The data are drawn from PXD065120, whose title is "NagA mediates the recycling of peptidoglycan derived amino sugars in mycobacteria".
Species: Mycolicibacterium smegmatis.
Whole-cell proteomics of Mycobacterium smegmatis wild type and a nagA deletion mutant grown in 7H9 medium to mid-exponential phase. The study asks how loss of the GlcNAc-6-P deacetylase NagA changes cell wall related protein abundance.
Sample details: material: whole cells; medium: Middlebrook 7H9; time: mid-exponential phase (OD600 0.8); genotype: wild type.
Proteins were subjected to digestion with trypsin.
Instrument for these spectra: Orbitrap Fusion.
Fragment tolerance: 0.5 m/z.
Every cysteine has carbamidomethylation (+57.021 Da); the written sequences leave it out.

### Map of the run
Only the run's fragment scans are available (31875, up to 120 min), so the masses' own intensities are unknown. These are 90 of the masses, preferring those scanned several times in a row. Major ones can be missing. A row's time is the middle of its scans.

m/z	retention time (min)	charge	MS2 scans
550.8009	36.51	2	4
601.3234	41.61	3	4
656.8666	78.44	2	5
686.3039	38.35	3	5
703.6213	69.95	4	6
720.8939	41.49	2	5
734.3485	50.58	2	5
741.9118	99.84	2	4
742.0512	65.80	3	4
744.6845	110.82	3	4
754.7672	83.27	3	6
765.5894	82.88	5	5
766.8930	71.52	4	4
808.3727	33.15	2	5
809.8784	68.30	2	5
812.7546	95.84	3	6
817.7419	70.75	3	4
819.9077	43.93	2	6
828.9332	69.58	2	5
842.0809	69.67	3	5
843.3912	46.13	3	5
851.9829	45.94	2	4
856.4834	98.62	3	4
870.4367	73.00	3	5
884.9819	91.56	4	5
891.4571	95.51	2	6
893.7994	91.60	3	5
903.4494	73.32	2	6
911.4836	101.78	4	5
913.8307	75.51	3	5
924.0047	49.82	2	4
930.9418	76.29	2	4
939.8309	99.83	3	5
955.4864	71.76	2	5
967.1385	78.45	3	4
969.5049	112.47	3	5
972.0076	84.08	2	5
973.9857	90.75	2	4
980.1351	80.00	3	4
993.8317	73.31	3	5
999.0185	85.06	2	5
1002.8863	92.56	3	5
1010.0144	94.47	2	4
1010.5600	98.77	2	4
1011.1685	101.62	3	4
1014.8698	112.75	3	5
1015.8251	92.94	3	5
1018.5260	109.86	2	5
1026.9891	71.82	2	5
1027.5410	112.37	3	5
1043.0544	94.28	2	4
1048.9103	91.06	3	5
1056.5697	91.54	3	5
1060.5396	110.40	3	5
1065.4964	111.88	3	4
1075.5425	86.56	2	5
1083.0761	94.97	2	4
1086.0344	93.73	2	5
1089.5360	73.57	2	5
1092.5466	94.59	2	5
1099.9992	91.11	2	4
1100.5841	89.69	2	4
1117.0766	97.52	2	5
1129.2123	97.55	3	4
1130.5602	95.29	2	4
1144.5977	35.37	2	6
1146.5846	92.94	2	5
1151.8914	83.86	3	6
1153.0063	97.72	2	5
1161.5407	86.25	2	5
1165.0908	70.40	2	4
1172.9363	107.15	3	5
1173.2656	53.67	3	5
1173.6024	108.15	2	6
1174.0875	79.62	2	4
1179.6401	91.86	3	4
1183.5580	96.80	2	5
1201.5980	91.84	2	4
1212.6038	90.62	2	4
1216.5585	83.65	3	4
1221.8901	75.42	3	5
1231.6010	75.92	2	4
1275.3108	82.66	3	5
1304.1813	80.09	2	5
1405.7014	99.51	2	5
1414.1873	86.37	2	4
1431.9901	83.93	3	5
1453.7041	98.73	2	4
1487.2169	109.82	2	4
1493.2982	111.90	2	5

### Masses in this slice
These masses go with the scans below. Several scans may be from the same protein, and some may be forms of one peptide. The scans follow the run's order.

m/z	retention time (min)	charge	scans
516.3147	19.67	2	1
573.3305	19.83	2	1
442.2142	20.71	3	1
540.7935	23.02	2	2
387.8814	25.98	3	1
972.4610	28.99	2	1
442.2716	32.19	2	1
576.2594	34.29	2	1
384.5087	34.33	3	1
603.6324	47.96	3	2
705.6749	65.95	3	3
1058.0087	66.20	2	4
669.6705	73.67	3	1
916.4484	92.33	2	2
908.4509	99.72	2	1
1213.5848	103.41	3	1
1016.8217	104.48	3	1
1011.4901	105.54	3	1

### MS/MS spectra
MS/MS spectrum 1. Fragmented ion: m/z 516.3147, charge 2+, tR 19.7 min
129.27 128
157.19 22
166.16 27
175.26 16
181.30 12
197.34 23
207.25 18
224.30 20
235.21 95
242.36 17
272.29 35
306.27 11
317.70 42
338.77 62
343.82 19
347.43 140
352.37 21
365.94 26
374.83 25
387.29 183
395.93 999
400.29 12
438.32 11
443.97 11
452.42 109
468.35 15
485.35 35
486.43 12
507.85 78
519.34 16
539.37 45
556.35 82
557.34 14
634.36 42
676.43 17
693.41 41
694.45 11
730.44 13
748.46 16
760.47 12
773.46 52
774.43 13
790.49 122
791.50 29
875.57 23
Peak annotations: 272.29 -> y2 | 485.35 -> y4 | 556.35 -> y5 | 693.41 -> y6 | 347.43 -> y6 2+ | 790.49 -> y7 | 395.93 -> y7 2+ | 452.42 -> y8 2+ | 760.47 -> b7 | 157.19 -> y1-H2O | 539.37 -> y5-NH3 | 773.46 -> y7-NH3 | 486.43 -> y4 isotope | 557.34 -> y5 isotope | 694.45 -> y6 isotope | 774.43 -> y7-NH3 isotope | 791.50 -> y7 isotope
Ranking:
* KLPHAGRPR: secure

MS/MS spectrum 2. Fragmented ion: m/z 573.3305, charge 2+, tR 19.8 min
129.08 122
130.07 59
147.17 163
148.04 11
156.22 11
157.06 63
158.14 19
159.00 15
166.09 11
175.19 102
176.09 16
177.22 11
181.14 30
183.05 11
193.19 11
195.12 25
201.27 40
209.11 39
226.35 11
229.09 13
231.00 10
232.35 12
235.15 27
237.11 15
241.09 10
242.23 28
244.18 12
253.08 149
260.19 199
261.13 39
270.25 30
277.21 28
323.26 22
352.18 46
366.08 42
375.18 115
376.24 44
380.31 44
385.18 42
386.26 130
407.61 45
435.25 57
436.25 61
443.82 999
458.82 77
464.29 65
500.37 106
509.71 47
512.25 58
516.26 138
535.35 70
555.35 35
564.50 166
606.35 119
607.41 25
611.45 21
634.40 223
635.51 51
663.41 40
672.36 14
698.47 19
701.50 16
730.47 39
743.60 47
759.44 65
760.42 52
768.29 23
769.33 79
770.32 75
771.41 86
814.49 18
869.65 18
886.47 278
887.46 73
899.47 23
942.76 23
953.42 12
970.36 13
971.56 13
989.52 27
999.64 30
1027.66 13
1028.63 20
Peak annotations: 147.17 -> y1 | 260.19 -> y2 | 375.18 -> y3 | 512.25 -> y4 | 611.45 -> y5 | 989.52 -> y9 | 464.29 -> b4 | 535.35 -> b5 | 634.40 -> b6 | 771.41 -> b7 | 386.26 -> b7 2+ | 886.47 -> b8 | 443.82 -> b8 2+ | 999.64 -> b9 | 500.37 -> b9 2+ | 242.23 -> y2-H2O | 277.21 -> b2-NH3 | 436.25 -> a4 | 606.35 -> a6 | 129.08 -> a1 or y1-H2O | 564.50 -> parent-H2O 2+ | 635.51 -> b6 isotope | 887.46 -> b8 isotope
Ranking:
* RHAVAVHDIK: secure

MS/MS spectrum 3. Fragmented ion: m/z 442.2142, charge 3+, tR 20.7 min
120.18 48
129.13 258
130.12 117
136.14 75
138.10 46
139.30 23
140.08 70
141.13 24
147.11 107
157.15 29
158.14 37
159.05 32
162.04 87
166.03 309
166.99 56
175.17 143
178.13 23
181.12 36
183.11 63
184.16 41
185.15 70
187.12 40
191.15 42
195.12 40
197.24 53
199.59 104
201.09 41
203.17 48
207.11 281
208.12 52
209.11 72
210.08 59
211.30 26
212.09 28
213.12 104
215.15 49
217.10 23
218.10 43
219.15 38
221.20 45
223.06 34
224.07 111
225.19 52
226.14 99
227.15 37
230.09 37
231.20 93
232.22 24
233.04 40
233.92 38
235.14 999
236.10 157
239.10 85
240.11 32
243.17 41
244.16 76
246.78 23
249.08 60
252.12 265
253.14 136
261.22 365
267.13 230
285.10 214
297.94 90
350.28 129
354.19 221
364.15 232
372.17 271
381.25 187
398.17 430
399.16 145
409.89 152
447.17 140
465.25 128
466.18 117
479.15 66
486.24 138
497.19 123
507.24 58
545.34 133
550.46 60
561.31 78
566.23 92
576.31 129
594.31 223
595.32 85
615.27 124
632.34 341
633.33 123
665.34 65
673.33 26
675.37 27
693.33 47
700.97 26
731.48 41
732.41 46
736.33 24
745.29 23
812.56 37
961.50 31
Peak annotations: 147.11 -> y1 | 261.22 -> y2 | 398.17 -> y3 | 199.59 -> y3 2+ | 545.34 -> y4 | 632.34 -> y5 | 731.48 -> y6 | 961.50 -> y8 | 409.89 -> y10 3+ | 235.14 -> b2 | 364.15 -> b3 | 465.25 -> b4 | 594.31 -> b5 | 297.94 -> b5 2+ | 693.33 -> b6 | 129.13 -> y1-H2O | 243.17 -> y2-H2O | 244.16 -> y2-NH3 | 381.25 -> y3-NH3 | 615.27 -> y5-NH3 | 217.10 -> b2-H2O | 447.17 -> b4-H2O | 576.31 -> b5-H2O | 675.37 -> b6-H2O | 207.11 -> a2 | 120.18 -> imm. F | 399.16 -> y3 isotope | 595.32 -> b5 isotope | 633.33 -> y5 isotope
Ranking:
* PHETEVSFHNK: secure

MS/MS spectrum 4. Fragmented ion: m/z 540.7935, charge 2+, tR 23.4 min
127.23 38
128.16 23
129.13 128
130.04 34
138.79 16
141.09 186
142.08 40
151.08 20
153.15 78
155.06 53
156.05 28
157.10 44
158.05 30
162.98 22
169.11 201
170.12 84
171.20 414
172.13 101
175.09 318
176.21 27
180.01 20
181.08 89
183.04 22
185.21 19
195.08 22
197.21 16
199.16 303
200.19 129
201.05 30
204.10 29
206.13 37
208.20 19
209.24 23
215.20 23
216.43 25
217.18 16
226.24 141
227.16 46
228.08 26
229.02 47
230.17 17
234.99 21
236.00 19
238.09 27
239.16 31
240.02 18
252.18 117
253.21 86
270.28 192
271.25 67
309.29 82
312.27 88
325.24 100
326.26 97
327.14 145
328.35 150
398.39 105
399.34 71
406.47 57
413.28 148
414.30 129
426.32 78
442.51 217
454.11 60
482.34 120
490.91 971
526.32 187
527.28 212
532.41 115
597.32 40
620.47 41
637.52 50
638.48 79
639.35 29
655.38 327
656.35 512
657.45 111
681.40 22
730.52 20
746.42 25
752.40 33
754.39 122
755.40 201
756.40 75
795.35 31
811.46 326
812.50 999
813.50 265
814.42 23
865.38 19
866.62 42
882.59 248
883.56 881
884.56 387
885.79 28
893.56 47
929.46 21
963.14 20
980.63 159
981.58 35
Peak annotations: 175.09 -> y1 | 312.27 -> y2 | 413.28 -> y3 | 526.32 -> y4 | 655.38 -> y5 | 328.35 -> y5 2+ | 754.39 -> y6 | 811.46 -> y7 | 882.59 -> y8 | 199.16 -> b2 | 270.28 -> b3 | 327.14 -> b4 | 426.32 -> b5 | 157.10 -> y1-H2O | 181.08 -> b2-H2O | 252.18 -> b3-H2O | 309.29 -> b4-H2O | 171.20 -> a2 | 527.28 -> a6
Ranking:
* TPAGVEITHR: secure

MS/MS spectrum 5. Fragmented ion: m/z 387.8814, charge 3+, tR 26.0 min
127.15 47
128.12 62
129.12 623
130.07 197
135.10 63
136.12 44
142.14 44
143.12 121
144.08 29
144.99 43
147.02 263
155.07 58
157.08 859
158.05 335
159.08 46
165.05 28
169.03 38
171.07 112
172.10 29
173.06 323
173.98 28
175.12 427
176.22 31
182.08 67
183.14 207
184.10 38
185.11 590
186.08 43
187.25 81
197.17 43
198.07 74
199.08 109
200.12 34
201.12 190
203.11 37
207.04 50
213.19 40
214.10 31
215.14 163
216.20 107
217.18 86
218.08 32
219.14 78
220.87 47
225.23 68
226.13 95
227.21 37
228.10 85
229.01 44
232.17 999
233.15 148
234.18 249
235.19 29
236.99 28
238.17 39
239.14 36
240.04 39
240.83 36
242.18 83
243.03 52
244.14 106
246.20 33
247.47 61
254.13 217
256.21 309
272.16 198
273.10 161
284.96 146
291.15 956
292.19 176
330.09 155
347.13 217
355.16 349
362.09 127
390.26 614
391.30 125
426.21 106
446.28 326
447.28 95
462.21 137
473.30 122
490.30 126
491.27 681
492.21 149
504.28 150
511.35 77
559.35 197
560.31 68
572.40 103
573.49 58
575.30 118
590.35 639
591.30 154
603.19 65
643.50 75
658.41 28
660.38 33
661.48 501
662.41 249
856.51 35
Peak annotations: 175.12 -> y1 | 232.17 -> y2 | 347.13 -> y3 | 446.28 -> y4 | 559.35 -> y5 | 658.41 -> y6 | 242.18 -> b2 | 504.28 -> b4 | 157.08 -> y1-H2O | 215.14 -> y2-NH3 | 225.23 -> b2-NH3 | 447.28 -> y4 isotope | 560.31 -> y5 isotope
Ranking:
* IKDM[Oxidation]VIVDGR: secure

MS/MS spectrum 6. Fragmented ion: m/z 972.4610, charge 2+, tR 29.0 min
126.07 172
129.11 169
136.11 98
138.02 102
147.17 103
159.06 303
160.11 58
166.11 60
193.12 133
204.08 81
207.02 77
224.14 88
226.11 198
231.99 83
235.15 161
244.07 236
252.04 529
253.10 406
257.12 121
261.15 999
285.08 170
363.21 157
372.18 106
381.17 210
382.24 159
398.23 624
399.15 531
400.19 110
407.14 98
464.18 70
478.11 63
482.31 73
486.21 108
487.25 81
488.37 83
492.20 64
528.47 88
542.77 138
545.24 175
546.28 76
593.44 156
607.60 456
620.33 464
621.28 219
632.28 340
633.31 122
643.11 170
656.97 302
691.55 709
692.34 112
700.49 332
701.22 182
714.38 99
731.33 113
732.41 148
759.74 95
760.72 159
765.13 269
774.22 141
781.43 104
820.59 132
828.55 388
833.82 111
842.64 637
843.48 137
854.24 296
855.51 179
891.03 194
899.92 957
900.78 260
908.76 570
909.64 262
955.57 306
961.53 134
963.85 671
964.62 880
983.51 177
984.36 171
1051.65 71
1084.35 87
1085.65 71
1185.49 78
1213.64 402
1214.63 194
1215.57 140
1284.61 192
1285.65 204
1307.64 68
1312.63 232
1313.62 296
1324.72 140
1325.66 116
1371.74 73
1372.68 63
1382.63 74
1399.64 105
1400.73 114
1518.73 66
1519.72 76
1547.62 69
Relative to scan 3, this peptide measures about 619.29 Da heavier. Recurring here: that scan's y1, y2, y3, y4, y5, y6 and y8. Shifted by that mass: that scan's b3 to 983.51 (b8 here), b5 to 1213.64 (b10 here), b6 to 1312.63 (b11 here).
Peak annotations: 147.17 -> y1 | 261.15 -> y2 | 398.23 -> y3 | 545.24 -> y4 | 632.28 -> y5 | 731.33 -> y6 | 961.53 -> y8 | 1324.72 -> y11 | 407.14 -> b3 | 464.18 -> b4 | 620.33 -> b5 | 983.51 -> b8 | 492.20 -> b8 2+ | 542.77 -> b9 2+ | 1213.64 -> b10 | 1312.63 -> b11 | 656.97 -> b11 2+ | 1399.64 -> b12 | 700.49 -> b12 2+ | 842.64 -> b14 2+ | 129.11 -> y1-H2O | 381.17 -> y3-NH3 | 714.38 -> y6-NH3 | 1307.64 -> y11-NH3 | 1519.72 -> y13-H2O | 1382.63 -> b12-NH3 | 193.12 -> a2 | 1185.49 -> a10 | 1284.61 -> a11 | 1371.74 -> a12 | 1518.73 -> a13 | 963.85 -> parent-H2O 2+ | 136.11 -> imm. Y | 159.06 -> imm. W | 546.28 -> y4 isotope | 621.28 -> b5 isotope | 633.31 -> y5 isotope | 1214.63 -> b10 isotope | 1325.66 -> y11 isotope | 1400.73 -> b12 isotope
Ranking:
* GYWGRPHETEVSFHNK: secure

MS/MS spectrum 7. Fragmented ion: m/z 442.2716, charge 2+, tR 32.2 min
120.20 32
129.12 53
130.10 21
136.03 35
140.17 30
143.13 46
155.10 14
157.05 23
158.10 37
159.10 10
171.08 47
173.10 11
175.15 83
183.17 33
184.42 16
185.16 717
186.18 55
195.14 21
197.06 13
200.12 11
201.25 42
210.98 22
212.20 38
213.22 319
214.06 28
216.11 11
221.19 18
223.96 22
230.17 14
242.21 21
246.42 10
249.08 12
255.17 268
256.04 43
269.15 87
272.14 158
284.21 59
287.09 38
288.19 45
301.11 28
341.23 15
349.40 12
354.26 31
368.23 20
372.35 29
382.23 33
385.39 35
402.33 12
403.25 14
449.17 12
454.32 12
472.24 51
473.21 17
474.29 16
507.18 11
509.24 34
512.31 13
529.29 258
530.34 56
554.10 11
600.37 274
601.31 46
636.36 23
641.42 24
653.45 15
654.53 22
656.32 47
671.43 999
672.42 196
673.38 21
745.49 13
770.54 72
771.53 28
Peak annotations: 175.15 -> y1 | 272.14 -> y2 | 385.39 -> y3 | 472.24 -> y4 | 529.29 -> y5 | 600.37 -> y6 | 671.43 -> y7 | 770.54 -> y8 | 213.22 -> b2 | 284.21 -> b3 | 158.10 -> y1-NH3 | 255.17 -> y2-NH3 | 195.14 -> b2-H2O | 185.16 -> a2 | 473.21 -> y4 isotope | 530.34 -> y5 isotope | 601.31 -> y6 isotope | 672.42 -> y7 isotope | 771.53 -> y8 isotope
Ranking:
* LVAAGSIPR: secure

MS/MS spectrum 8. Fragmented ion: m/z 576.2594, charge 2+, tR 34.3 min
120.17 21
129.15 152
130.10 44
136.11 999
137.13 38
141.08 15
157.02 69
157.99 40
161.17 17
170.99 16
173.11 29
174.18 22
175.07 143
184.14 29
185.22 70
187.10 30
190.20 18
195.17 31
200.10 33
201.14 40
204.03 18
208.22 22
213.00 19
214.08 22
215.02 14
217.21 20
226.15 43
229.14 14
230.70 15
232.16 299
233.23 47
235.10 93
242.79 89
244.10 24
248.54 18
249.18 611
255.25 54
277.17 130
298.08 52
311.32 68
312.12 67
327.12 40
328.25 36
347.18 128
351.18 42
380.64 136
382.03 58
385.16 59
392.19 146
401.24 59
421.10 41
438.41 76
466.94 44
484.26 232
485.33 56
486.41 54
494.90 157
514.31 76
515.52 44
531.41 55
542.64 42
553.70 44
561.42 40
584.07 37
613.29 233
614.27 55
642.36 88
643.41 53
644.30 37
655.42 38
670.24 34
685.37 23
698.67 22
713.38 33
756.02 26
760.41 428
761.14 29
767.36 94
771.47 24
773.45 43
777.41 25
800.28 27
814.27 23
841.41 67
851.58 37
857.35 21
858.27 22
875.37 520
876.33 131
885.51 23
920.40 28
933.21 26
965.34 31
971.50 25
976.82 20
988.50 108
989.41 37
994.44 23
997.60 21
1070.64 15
Peak annotations: 175.07 -> y1 | 232.16 -> y2 | 347.18 -> y3 | 484.26 -> y4 | 242.79 -> y4 2+ | 613.29 -> y5 | 760.41 -> y6 | 380.64 -> y6 2+ | 875.37 -> y7 | 988.50 -> y8 | 494.90 -> y8 2+ | 277.17 -> b2 | 392.19 -> b3 | 920.40 -> b7 | 857.35 -> y7-H2O | 249.18 -> a2 | 777.41 -> a6 | 120.17 -> imm. F | 485.33 -> y4 isotope | 614.27 -> y5 isotope | 876.33 -> y7 isotope | 989.41 -> y8 isotope
Ranking:
* YLDFEHDGR: secure

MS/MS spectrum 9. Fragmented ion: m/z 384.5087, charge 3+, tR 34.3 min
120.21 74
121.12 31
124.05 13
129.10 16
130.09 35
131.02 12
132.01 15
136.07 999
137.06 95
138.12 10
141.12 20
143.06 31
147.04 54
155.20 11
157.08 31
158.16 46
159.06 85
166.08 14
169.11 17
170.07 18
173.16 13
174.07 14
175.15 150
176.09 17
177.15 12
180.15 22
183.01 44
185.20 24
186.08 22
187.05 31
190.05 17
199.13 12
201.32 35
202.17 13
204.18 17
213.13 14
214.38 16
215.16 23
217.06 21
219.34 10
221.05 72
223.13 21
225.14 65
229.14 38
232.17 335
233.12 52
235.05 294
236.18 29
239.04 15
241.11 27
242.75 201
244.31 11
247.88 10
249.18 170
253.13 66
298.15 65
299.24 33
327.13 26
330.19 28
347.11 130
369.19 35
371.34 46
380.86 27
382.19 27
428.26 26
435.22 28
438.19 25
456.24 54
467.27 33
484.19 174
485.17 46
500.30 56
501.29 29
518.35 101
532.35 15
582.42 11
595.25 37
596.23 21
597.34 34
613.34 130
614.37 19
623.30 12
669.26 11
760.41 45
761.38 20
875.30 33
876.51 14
Same neutral mass as scan 8, at another charge and at about the same time. Recurring here: scan 8's y2, y3, y4, y4 2+, y5, y6, y6 2+ and y7.
Peak annotations: 175.15 -> y1 | 232.17 -> y2 | 347.11 -> y3 | 484.19 -> y4 | 242.75 -> y4 2+ | 613.34 -> y5 | 760.41 -> y6 | 380.86 -> y6 2+ | 875.30 -> y7 | 438.19 -> y7 2+ | 158.16 -> y1-NH3 | 215.16 -> y2-NH3 | 249.18 -> a2 | 120.21 -> imm. F | 136.07 -> imm. Y | 485.17 -> y4 isotope | 614.37 -> y5 isotope | 761.38 -> y6 isotope
Ranking:
* YLDFEHDGR: secure

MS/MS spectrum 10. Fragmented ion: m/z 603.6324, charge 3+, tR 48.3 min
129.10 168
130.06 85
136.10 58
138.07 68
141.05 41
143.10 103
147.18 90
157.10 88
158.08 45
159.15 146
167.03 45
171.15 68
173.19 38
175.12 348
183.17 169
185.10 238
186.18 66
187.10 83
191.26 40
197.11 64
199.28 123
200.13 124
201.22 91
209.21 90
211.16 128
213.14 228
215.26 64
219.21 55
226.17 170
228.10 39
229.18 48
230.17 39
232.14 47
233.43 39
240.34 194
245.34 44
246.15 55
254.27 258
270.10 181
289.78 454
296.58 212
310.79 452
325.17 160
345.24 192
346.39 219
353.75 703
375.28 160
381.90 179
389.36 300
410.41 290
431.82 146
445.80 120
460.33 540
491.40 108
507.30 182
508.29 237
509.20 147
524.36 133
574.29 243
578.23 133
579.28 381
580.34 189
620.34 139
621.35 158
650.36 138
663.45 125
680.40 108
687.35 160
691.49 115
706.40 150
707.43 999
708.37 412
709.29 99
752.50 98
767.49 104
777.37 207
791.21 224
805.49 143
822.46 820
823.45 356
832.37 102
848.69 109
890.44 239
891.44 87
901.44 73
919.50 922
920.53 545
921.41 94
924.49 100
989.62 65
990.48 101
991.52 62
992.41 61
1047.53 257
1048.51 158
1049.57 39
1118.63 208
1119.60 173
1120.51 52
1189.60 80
Peak annotations: 175.12 -> y1 | 508.29 -> y3 | 579.28 -> y4 | 650.36 -> y5 | 707.43 -> y6 | 822.46 -> y7 | 919.50 -> y8 | 460.33 -> y8 2+ | 990.48 -> y9 | 1047.53 -> y10 | 524.36 -> y10 2+ | 1118.63 -> y11 | 1189.60 -> y12 | 848.69 -> y17 2+ | 211.16 -> b2 | 620.34 -> b6 | 310.79 -> b6 2+ | 691.49 -> b7 | 346.39 -> b7 2+ | 381.90 -> b8 2+ | 410.41 -> b9 2+ | 890.44 -> b10 | 445.80 -> b10 2+ | 157.10 -> y1-H2O | 901.44 -> y8-H2O | 183.17 -> a2 | 159.15 -> imm. W | 708.37 -> y6 isotope | 823.45 -> y7 isotope | 891.44 -> b10 isotope | 920.53 -> y8 isotope | 991.52 -> y9 isotope | 1048.51 -> y10 isotope | 1119.60 -> y11 isotope
Ranking:
* LPQGSHAAGAPDGAAWFR: secure

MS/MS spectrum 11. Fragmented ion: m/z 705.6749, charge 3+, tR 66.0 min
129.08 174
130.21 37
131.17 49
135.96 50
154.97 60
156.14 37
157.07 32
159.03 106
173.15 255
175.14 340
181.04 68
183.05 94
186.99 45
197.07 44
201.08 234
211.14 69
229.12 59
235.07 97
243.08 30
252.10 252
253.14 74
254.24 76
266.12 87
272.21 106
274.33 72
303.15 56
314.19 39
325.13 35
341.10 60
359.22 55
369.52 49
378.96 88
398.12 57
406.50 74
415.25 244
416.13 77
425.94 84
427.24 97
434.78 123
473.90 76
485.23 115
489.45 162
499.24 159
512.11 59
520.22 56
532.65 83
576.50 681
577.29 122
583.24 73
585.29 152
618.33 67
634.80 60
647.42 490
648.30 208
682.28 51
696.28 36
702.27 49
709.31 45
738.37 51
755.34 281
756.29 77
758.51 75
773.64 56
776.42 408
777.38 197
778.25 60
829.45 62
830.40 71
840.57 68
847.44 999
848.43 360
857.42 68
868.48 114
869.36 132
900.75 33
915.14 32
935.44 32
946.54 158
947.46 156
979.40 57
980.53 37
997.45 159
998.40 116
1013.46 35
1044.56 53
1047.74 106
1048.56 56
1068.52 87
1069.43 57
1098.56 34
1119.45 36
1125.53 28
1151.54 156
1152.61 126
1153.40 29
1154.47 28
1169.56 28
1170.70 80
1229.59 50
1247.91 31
Peak annotations: 175.14 -> y1 | 274.33 -> y2 | 489.45 -> y4 | 647.42 -> y6 | 776.42 -> y7 | 847.44 -> y8 | 946.54 -> y9 | 473.90 -> y9 2+ | 252.10 -> b2 | 415.25 -> b3 | 755.34 -> b6 | 868.48 -> b7 | 434.78 -> b7 2+ | 997.45 -> b8 | 499.24 -> b8 2+ | 1068.52 -> b9 | 1169.56 -> b10 | 585.29 -> b10 2+ | 634.80 -> b11 2+ | 857.42 -> b16 2+ | 829.45 -> y8-H2O | 830.40 -> y8-NH3 | 1229.59 -> y12-H2O | 235.07 -> b2-NH3 | 1151.54 -> b10-H2O | 576.50 -> y5 or b10-H2O 2+ | 416.13 -> b3 isotope | 648.30 -> y6 isotope | 756.29 -> b6 isotope | 777.38 -> y7 isotope | 848.43 -> y8 isotope | 998.40 -> b8 isotope | 1069.43 -> b9 isotope | 1152.61 -> b10-H2O isotope
Ranking:
* NHYPQDLEATVAEASSQVR: secure

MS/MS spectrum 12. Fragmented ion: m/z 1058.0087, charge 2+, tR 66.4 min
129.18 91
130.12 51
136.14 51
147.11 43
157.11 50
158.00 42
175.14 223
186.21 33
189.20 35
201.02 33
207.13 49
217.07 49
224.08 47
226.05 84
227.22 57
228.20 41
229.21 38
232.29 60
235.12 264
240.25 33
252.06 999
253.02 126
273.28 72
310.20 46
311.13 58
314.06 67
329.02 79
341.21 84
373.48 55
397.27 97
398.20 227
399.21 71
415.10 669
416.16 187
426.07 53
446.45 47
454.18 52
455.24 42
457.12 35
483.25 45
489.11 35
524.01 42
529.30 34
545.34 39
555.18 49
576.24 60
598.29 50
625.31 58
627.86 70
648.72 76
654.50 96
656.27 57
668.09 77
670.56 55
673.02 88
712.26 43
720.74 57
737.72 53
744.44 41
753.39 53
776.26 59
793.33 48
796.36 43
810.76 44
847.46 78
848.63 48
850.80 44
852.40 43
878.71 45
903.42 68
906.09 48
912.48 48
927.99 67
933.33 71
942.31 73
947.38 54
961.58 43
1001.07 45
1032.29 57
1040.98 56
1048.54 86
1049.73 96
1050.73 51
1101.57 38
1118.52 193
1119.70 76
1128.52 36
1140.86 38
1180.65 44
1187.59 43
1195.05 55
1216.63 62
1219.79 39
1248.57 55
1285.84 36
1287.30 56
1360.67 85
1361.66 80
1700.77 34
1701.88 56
Same neutral mass as scan 11, at another charge and at about the same time. Recurring here: that scan's b2, b3, y1, y4, y7 and y8.
Peak annotations: 175.14 -> y1 | 489.11 -> y4 | 576.24 -> y5 | 776.26 -> y7 | 847.46 -> y8 | 1118.52 -> y11 | 1360.67 -> y13 | 1700.77 -> y16 | 252.06 -> b2 | 415.10 -> b3 | 157.11 -> y1-H2O | 1101.57 -> y11-NH3 | 235.12 -> b2-NH3 | 397.27 -> b3-H2O | 398.20 -> b3-NH3 | 224.08 -> a2 | 1049.73 -> parent-NH3 2+ | 136.14 -> imm. Y | 399.21 -> b3-NH3 isotope | 416.16 -> b3 isotope | 848.63 -> y8 isotope | 1119.70 -> y11 isotope | 1361.66 -> y13 isotope
Ranking:
* NHYPQDLEATVAEASSQVR: secure

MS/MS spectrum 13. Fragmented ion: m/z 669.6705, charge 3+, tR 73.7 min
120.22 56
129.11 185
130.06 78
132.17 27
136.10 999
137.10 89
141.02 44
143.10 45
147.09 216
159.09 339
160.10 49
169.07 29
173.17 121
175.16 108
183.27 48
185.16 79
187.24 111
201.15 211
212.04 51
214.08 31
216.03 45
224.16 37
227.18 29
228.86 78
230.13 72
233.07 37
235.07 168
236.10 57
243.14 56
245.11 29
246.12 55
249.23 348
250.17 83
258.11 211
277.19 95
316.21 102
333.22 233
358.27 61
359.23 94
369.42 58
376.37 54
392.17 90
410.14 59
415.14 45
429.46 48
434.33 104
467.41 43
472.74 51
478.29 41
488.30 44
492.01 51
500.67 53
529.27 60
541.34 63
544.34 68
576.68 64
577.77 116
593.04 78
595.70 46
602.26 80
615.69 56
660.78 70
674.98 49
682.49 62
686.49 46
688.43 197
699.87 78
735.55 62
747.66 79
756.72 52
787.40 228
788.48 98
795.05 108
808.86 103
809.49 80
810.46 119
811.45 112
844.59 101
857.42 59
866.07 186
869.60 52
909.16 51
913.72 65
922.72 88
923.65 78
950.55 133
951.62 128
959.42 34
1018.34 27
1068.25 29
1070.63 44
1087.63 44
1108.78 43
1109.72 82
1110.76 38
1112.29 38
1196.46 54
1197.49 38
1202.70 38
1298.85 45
Against scan 9, this peptide measures about 855.49 Da heavier. Shifted by that mass, divided by the ion's charge: scan 9's y2 to 1087.63 (y9 here), y3 to 1202.70 (y10 here), y6 2+ to 808.86 (y13 2+ here), y7 2+ to 866.07 (y14 2+ here).
Peak annotations: 147.09 -> y1 | 333.22 -> y2 | 434.33 -> y3 | 1087.63 -> y9 | 544.34 -> y9 2+ | 1202.70 -> y10 | 808.86 -> y13 2+ | 866.07 -> y14 2+ | 577.77 -> y14 3+ | 922.72 -> y15 2+ | 277.19 -> b2 | 392.17 -> b3 | 129.11 -> y1-H2O | 316.21 -> y2-NH3 | 249.23 -> a2 | 787.40 -> b13 2+ or b6-H2O | 120.22 -> imm. F | 136.10 -> imm. Y | 159.09 -> imm. W
Ranking:
* YLDFEHDGRVVELTWK: secure

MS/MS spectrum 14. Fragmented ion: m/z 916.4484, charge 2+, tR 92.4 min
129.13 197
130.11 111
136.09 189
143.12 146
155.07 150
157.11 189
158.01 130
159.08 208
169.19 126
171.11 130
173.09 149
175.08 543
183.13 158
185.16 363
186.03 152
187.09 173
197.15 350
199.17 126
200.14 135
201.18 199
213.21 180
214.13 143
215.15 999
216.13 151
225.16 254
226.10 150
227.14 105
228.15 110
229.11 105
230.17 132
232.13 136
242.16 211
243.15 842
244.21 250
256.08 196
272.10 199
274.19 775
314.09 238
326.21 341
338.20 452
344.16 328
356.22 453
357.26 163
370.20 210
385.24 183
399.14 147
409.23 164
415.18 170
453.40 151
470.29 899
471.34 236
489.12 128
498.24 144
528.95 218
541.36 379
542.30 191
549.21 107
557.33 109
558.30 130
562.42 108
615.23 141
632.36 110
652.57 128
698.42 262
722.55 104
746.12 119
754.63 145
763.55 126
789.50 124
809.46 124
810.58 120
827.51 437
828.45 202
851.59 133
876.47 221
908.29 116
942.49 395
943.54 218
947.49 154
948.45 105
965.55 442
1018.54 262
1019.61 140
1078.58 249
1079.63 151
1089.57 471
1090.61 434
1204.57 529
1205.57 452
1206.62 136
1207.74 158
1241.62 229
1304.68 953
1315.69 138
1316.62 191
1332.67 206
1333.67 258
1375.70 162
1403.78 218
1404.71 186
Peak annotations: 175.08 -> y1 | 232.13 -> y2 | 722.55 -> y6 | 851.59 -> y7 | 965.55 -> y9 | 1078.58 -> y10 | 1241.62 -> y11 | 159.08 -> b2 | 274.19 -> b3 | 157.11 -> y1-H2O | 947.49 -> y9-H2O | 256.08 -> b3-H2O | 136.09 -> imm. Y | 948.45 -> y9-H2O isotope | 1079.63 -> y10 isotope
Ranking:
* TGDLGM[Oxidation]YLGGELYITGR: secure

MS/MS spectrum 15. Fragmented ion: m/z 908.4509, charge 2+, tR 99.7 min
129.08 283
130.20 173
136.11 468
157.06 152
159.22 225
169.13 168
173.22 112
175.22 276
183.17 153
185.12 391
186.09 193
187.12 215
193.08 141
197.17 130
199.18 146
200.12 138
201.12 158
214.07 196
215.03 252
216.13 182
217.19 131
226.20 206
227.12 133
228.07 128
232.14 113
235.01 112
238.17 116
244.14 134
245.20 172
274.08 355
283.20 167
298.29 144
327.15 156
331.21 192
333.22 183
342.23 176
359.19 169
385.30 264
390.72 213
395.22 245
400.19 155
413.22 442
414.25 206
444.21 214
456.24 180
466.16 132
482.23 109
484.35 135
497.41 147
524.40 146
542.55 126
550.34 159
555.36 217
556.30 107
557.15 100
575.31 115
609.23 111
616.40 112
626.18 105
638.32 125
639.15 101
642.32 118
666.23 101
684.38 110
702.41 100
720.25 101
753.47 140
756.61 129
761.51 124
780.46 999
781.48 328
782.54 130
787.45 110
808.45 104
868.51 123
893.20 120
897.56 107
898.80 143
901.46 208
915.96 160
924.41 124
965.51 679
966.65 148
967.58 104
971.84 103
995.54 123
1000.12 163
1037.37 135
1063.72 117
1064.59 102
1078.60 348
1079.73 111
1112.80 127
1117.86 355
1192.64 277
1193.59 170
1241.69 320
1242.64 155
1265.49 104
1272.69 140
Relative to scan 14, this peptide measures about 15.99 Da lighter. Recurring here: that scan's b2, b3, y1, y2, y9, y10 and y11.
Peak annotations: 175.22 -> y1 | 232.14 -> y2 | 333.22 -> y3 | 609.23 -> y5 | 965.51 -> y9 | 1078.60 -> y10 | 1241.69 -> y11 | 159.22 -> b2 | 274.08 -> b3 | 444.21 -> b5 | 575.31 -> b6 | 720.25 -> b7-H2O | 359.19 -> a4 | 136.11 -> imm. Y | 966.65 -> y9 isotope | 1079.73 -> y10 isotope | 1242.64 -> y11 isotope
Ranking:
* TGDLGMYLGGELYITGR: secure

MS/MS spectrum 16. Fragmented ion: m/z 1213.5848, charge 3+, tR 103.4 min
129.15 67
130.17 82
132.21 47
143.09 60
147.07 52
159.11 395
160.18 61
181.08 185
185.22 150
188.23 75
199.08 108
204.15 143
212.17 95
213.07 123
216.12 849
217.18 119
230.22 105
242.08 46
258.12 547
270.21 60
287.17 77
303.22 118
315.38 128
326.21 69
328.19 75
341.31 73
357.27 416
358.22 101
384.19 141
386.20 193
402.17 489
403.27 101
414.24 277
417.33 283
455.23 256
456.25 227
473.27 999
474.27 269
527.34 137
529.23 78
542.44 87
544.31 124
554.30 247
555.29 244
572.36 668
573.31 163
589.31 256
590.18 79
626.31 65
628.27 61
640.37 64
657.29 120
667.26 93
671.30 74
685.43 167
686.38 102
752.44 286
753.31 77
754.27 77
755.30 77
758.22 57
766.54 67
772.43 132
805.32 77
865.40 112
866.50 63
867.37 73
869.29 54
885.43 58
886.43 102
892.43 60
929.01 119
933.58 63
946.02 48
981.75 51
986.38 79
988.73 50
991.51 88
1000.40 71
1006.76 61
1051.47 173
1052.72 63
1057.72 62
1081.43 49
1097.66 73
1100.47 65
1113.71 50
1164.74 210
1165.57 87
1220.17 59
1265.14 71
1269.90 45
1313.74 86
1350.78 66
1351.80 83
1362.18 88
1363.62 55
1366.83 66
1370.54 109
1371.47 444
Peak annotations: 147.07 -> y1 | 204.15 -> y2 | 303.22 -> y3 | 417.33 -> y4 | 589.31 -> y6 | 752.44 -> y7 | 865.40 -> y8 | 1051.47 -> y9 | 1350.78 -> y12 | 1113.71 -> y21 2+ | 1265.14 -> y24 2+ | 1370.54 -> y26 2+ | 216.12 -> b2 | 402.17 -> b3 | 473.27 -> b4 | 572.36 -> b5 | 685.43 -> b6 | 892.43 -> b17 2+ | 129.15 -> y1-H2O | 130.17 -> y1-NH3 | 199.08 -> b2-NH3 | 384.19 -> b3-H2O | 455.23 -> b4-H2O | 554.30 -> b5-H2O | 766.54 -> b7-H2O | 188.23 -> a2 | 544.31 -> a5 | 1164.74 -> y10 or b23-H2O 2+ | 159.11 -> imm. W | 403.27 -> b3 isotope | 474.27 -> b4 isotope | 573.31 -> b5 isotope | 590.18 -> y6 isotope | 753.31 -> y7 isotope | 866.50 -> y8 isotope
Ranking:
* SQWAVIVDPNSDTGAELPDGHVGEIWLYGDNVGK: secure

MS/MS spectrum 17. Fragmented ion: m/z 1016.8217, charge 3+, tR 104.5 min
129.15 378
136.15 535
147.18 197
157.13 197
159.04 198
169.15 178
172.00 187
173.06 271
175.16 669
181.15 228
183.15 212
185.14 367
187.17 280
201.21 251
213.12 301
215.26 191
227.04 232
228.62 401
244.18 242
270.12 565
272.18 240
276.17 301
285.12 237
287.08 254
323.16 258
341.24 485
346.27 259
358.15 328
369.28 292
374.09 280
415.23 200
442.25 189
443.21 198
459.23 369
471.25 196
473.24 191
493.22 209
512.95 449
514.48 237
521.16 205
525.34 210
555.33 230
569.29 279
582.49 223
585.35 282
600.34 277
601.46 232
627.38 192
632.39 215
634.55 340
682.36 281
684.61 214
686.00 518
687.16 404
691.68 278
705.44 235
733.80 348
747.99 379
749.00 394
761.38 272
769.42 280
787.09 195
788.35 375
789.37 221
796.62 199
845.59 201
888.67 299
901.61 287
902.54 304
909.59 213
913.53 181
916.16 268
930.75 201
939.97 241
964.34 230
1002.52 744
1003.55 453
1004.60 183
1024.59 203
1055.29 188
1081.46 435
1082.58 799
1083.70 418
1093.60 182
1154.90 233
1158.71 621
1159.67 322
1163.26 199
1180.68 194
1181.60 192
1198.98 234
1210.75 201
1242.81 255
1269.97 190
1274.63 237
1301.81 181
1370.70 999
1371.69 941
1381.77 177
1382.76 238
Peak annotations: 175.16 -> y1 | 600.34 -> y4 | 788.35 -> y6 | 901.61 -> y7 | 1002.52 -> y8 | 1158.71 -> y10 | 1370.70 -> y12 | 686.00 -> y12 2+ | 276.17 -> b2 | 909.59 -> b7 | 512.95 -> b8 2+ | 634.55 -> b11 2+ | 747.99 -> b13 2+ | 888.67 -> b16 2+ | 157.13 -> y1-H2O | 272.18 -> y2-H2O | 136.15 -> imm. Y | 789.37 -> y6 isotope | 1003.55 -> y8 isotope | 1159.67 -> y10 isotope | 1371.69 -> y12 isotope
Ranking:
* M[Oxidation]KIEDYLDADGNIAIPDGVTLTSYFDR: secure

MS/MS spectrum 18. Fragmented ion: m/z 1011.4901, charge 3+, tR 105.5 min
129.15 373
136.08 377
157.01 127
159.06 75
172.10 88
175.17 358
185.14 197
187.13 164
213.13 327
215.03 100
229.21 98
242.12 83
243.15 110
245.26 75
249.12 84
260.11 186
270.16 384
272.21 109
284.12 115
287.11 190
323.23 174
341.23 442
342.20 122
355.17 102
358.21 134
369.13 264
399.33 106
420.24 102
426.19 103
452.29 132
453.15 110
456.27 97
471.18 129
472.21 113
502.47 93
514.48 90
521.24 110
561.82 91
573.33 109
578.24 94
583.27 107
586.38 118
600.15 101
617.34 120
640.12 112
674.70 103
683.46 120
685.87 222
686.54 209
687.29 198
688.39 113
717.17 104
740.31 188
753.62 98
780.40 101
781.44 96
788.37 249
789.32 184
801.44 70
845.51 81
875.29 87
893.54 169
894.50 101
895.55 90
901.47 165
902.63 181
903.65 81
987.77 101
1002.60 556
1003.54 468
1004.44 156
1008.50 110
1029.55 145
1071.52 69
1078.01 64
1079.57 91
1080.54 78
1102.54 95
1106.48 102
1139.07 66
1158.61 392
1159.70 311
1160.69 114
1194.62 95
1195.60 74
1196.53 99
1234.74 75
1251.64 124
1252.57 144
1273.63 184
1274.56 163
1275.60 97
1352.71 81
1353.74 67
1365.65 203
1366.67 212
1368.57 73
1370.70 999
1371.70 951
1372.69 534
Compared with scan 17, this peptide measures about 15.99 Da lighter. Recurring here: that scan's y1, y6, y7, y8, y10, y12 and y12 2+. Moved by the same mass: scan 17's b2 to 260.11, b7 to 893.54.
Peak annotations: 175.17 -> y1 | 687.29 -> y5 | 788.37 -> y6 | 901.47 -> y7 | 1002.60 -> y8 | 1158.61 -> y10 | 1273.63 -> y11 | 1370.70 -> y12 | 685.87 -> y12 2+ | 260.11 -> b2 | 187.13 -> b3 2+ | 617.34 -> b5 | 780.40 -> b6 | 893.54 -> b7 | 1008.50 -> b8 | 1079.57 -> b9 | 1194.62 -> b10 | 1251.64 -> b11 | 1365.65 -> b12 | 683.46 -> b12 2+ | 272.21 -> y2-H2O | 420.24 -> y3-NH3 | 583.27 -> y4-NH3 | 1352.71 -> y12-H2O | 242.12 -> b2-H2O | 243.15 -> b2-NH3 | 136.08 -> imm. Y | 688.39 -> y5 isotope | 894.50 -> b7 isotope | 1080.54 -> b9 isotope | 1159.70 -> y10 isotope | 1195.60 -> b10 isotope | 1274.56 -> y11 isotope | 1366.67 -> b12 isotope | 1371.70 -> y12 isotope
Ranking:
* MKIEDYLDADGNIAIPDGVTLTSYFDR: secure

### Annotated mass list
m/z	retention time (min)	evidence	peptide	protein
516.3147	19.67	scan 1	KLPHAGRPR	Acyl-CoA ligase FadD31 (I7G4U9)
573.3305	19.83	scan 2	RHAVAVHDIK	Acyl-CoA ligase FadD31 (I7G4U9)
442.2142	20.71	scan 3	PHETEVSFHNK	Acyl-CoA ligase FadD31 (I7G4U9)
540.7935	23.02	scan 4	TPAGVEITHR	Acyl-CoA ligase FadD31 (I7G4U9)
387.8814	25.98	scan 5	IKDM[Oxidation]VIVDGR	Acyl-CoA ligase FadD31 (I7G4U9)
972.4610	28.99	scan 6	GYWGRPHETEVSFHNK	Acyl-CoA ligase FadD31 (I7G4U9)
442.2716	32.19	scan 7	LVAAGSIPR	Acyl-CoA ligase FadD31 (I7G4U9)
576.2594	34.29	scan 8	YLDFEHDGR	Acyl-CoA ligase FadD31 (I7G4U9)
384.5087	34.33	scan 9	YLDFEHDGR	Acyl-CoA ligase FadD31 (I7G4U9)
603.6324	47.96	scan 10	LPQGSHAAGAPDGAAWFR	Acyl-CoA ligase FadD31 (I7G4U9)
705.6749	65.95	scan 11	NHYPQDLEATVAEASSQVR	Acyl-CoA ligase FadD31 (I7G4U9)
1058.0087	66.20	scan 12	NHYPQDLEATVAEASSQVR	Acyl-CoA ligase FadD31 (I7G4U9)
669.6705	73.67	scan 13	YLDFEHDGRVVELTWK	Acyl-CoA ligase FadD31 (I7G4U9)
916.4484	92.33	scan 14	TGDLGM[Oxidation]YLGGELYITGR	Acyl-CoA ligase FadD31 (I7G4U9)
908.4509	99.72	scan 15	TGDLGMYLGGELYITGR	Acyl-CoA ligase FadD31 (I7G4U9)
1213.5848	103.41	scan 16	SQWAVIVDPNSDTGAELPDGHVGEIWLYGDNVGK	Acyl-CoA ligase FadD31 (I7G4U9)
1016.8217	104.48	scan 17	M[Oxidation]KIEDYLDADGNIAIPDGVTLTSYFDR	Acyl-CoA ligase FadD31 (I7G4U9)
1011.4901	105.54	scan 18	MKIEDYLDADGNIAIPDGVTLTSYFDR	Acyl-CoA ligase FadD31 (I7G4U9)

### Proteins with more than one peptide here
- Scans 1, 2, 3, 4, 5, 6, 7, 8, 9, 10, 11, 12, 13, 14, 15, 16, 17 and 18: 14 peptides of Acyl-CoA ligase FadD31 (MSMEI_4200, I7G4U9). These scans cover residues 15-41, 54-69, 159-167, 204-213, 405-454, 459-522 and 568-586 of its 608 residues.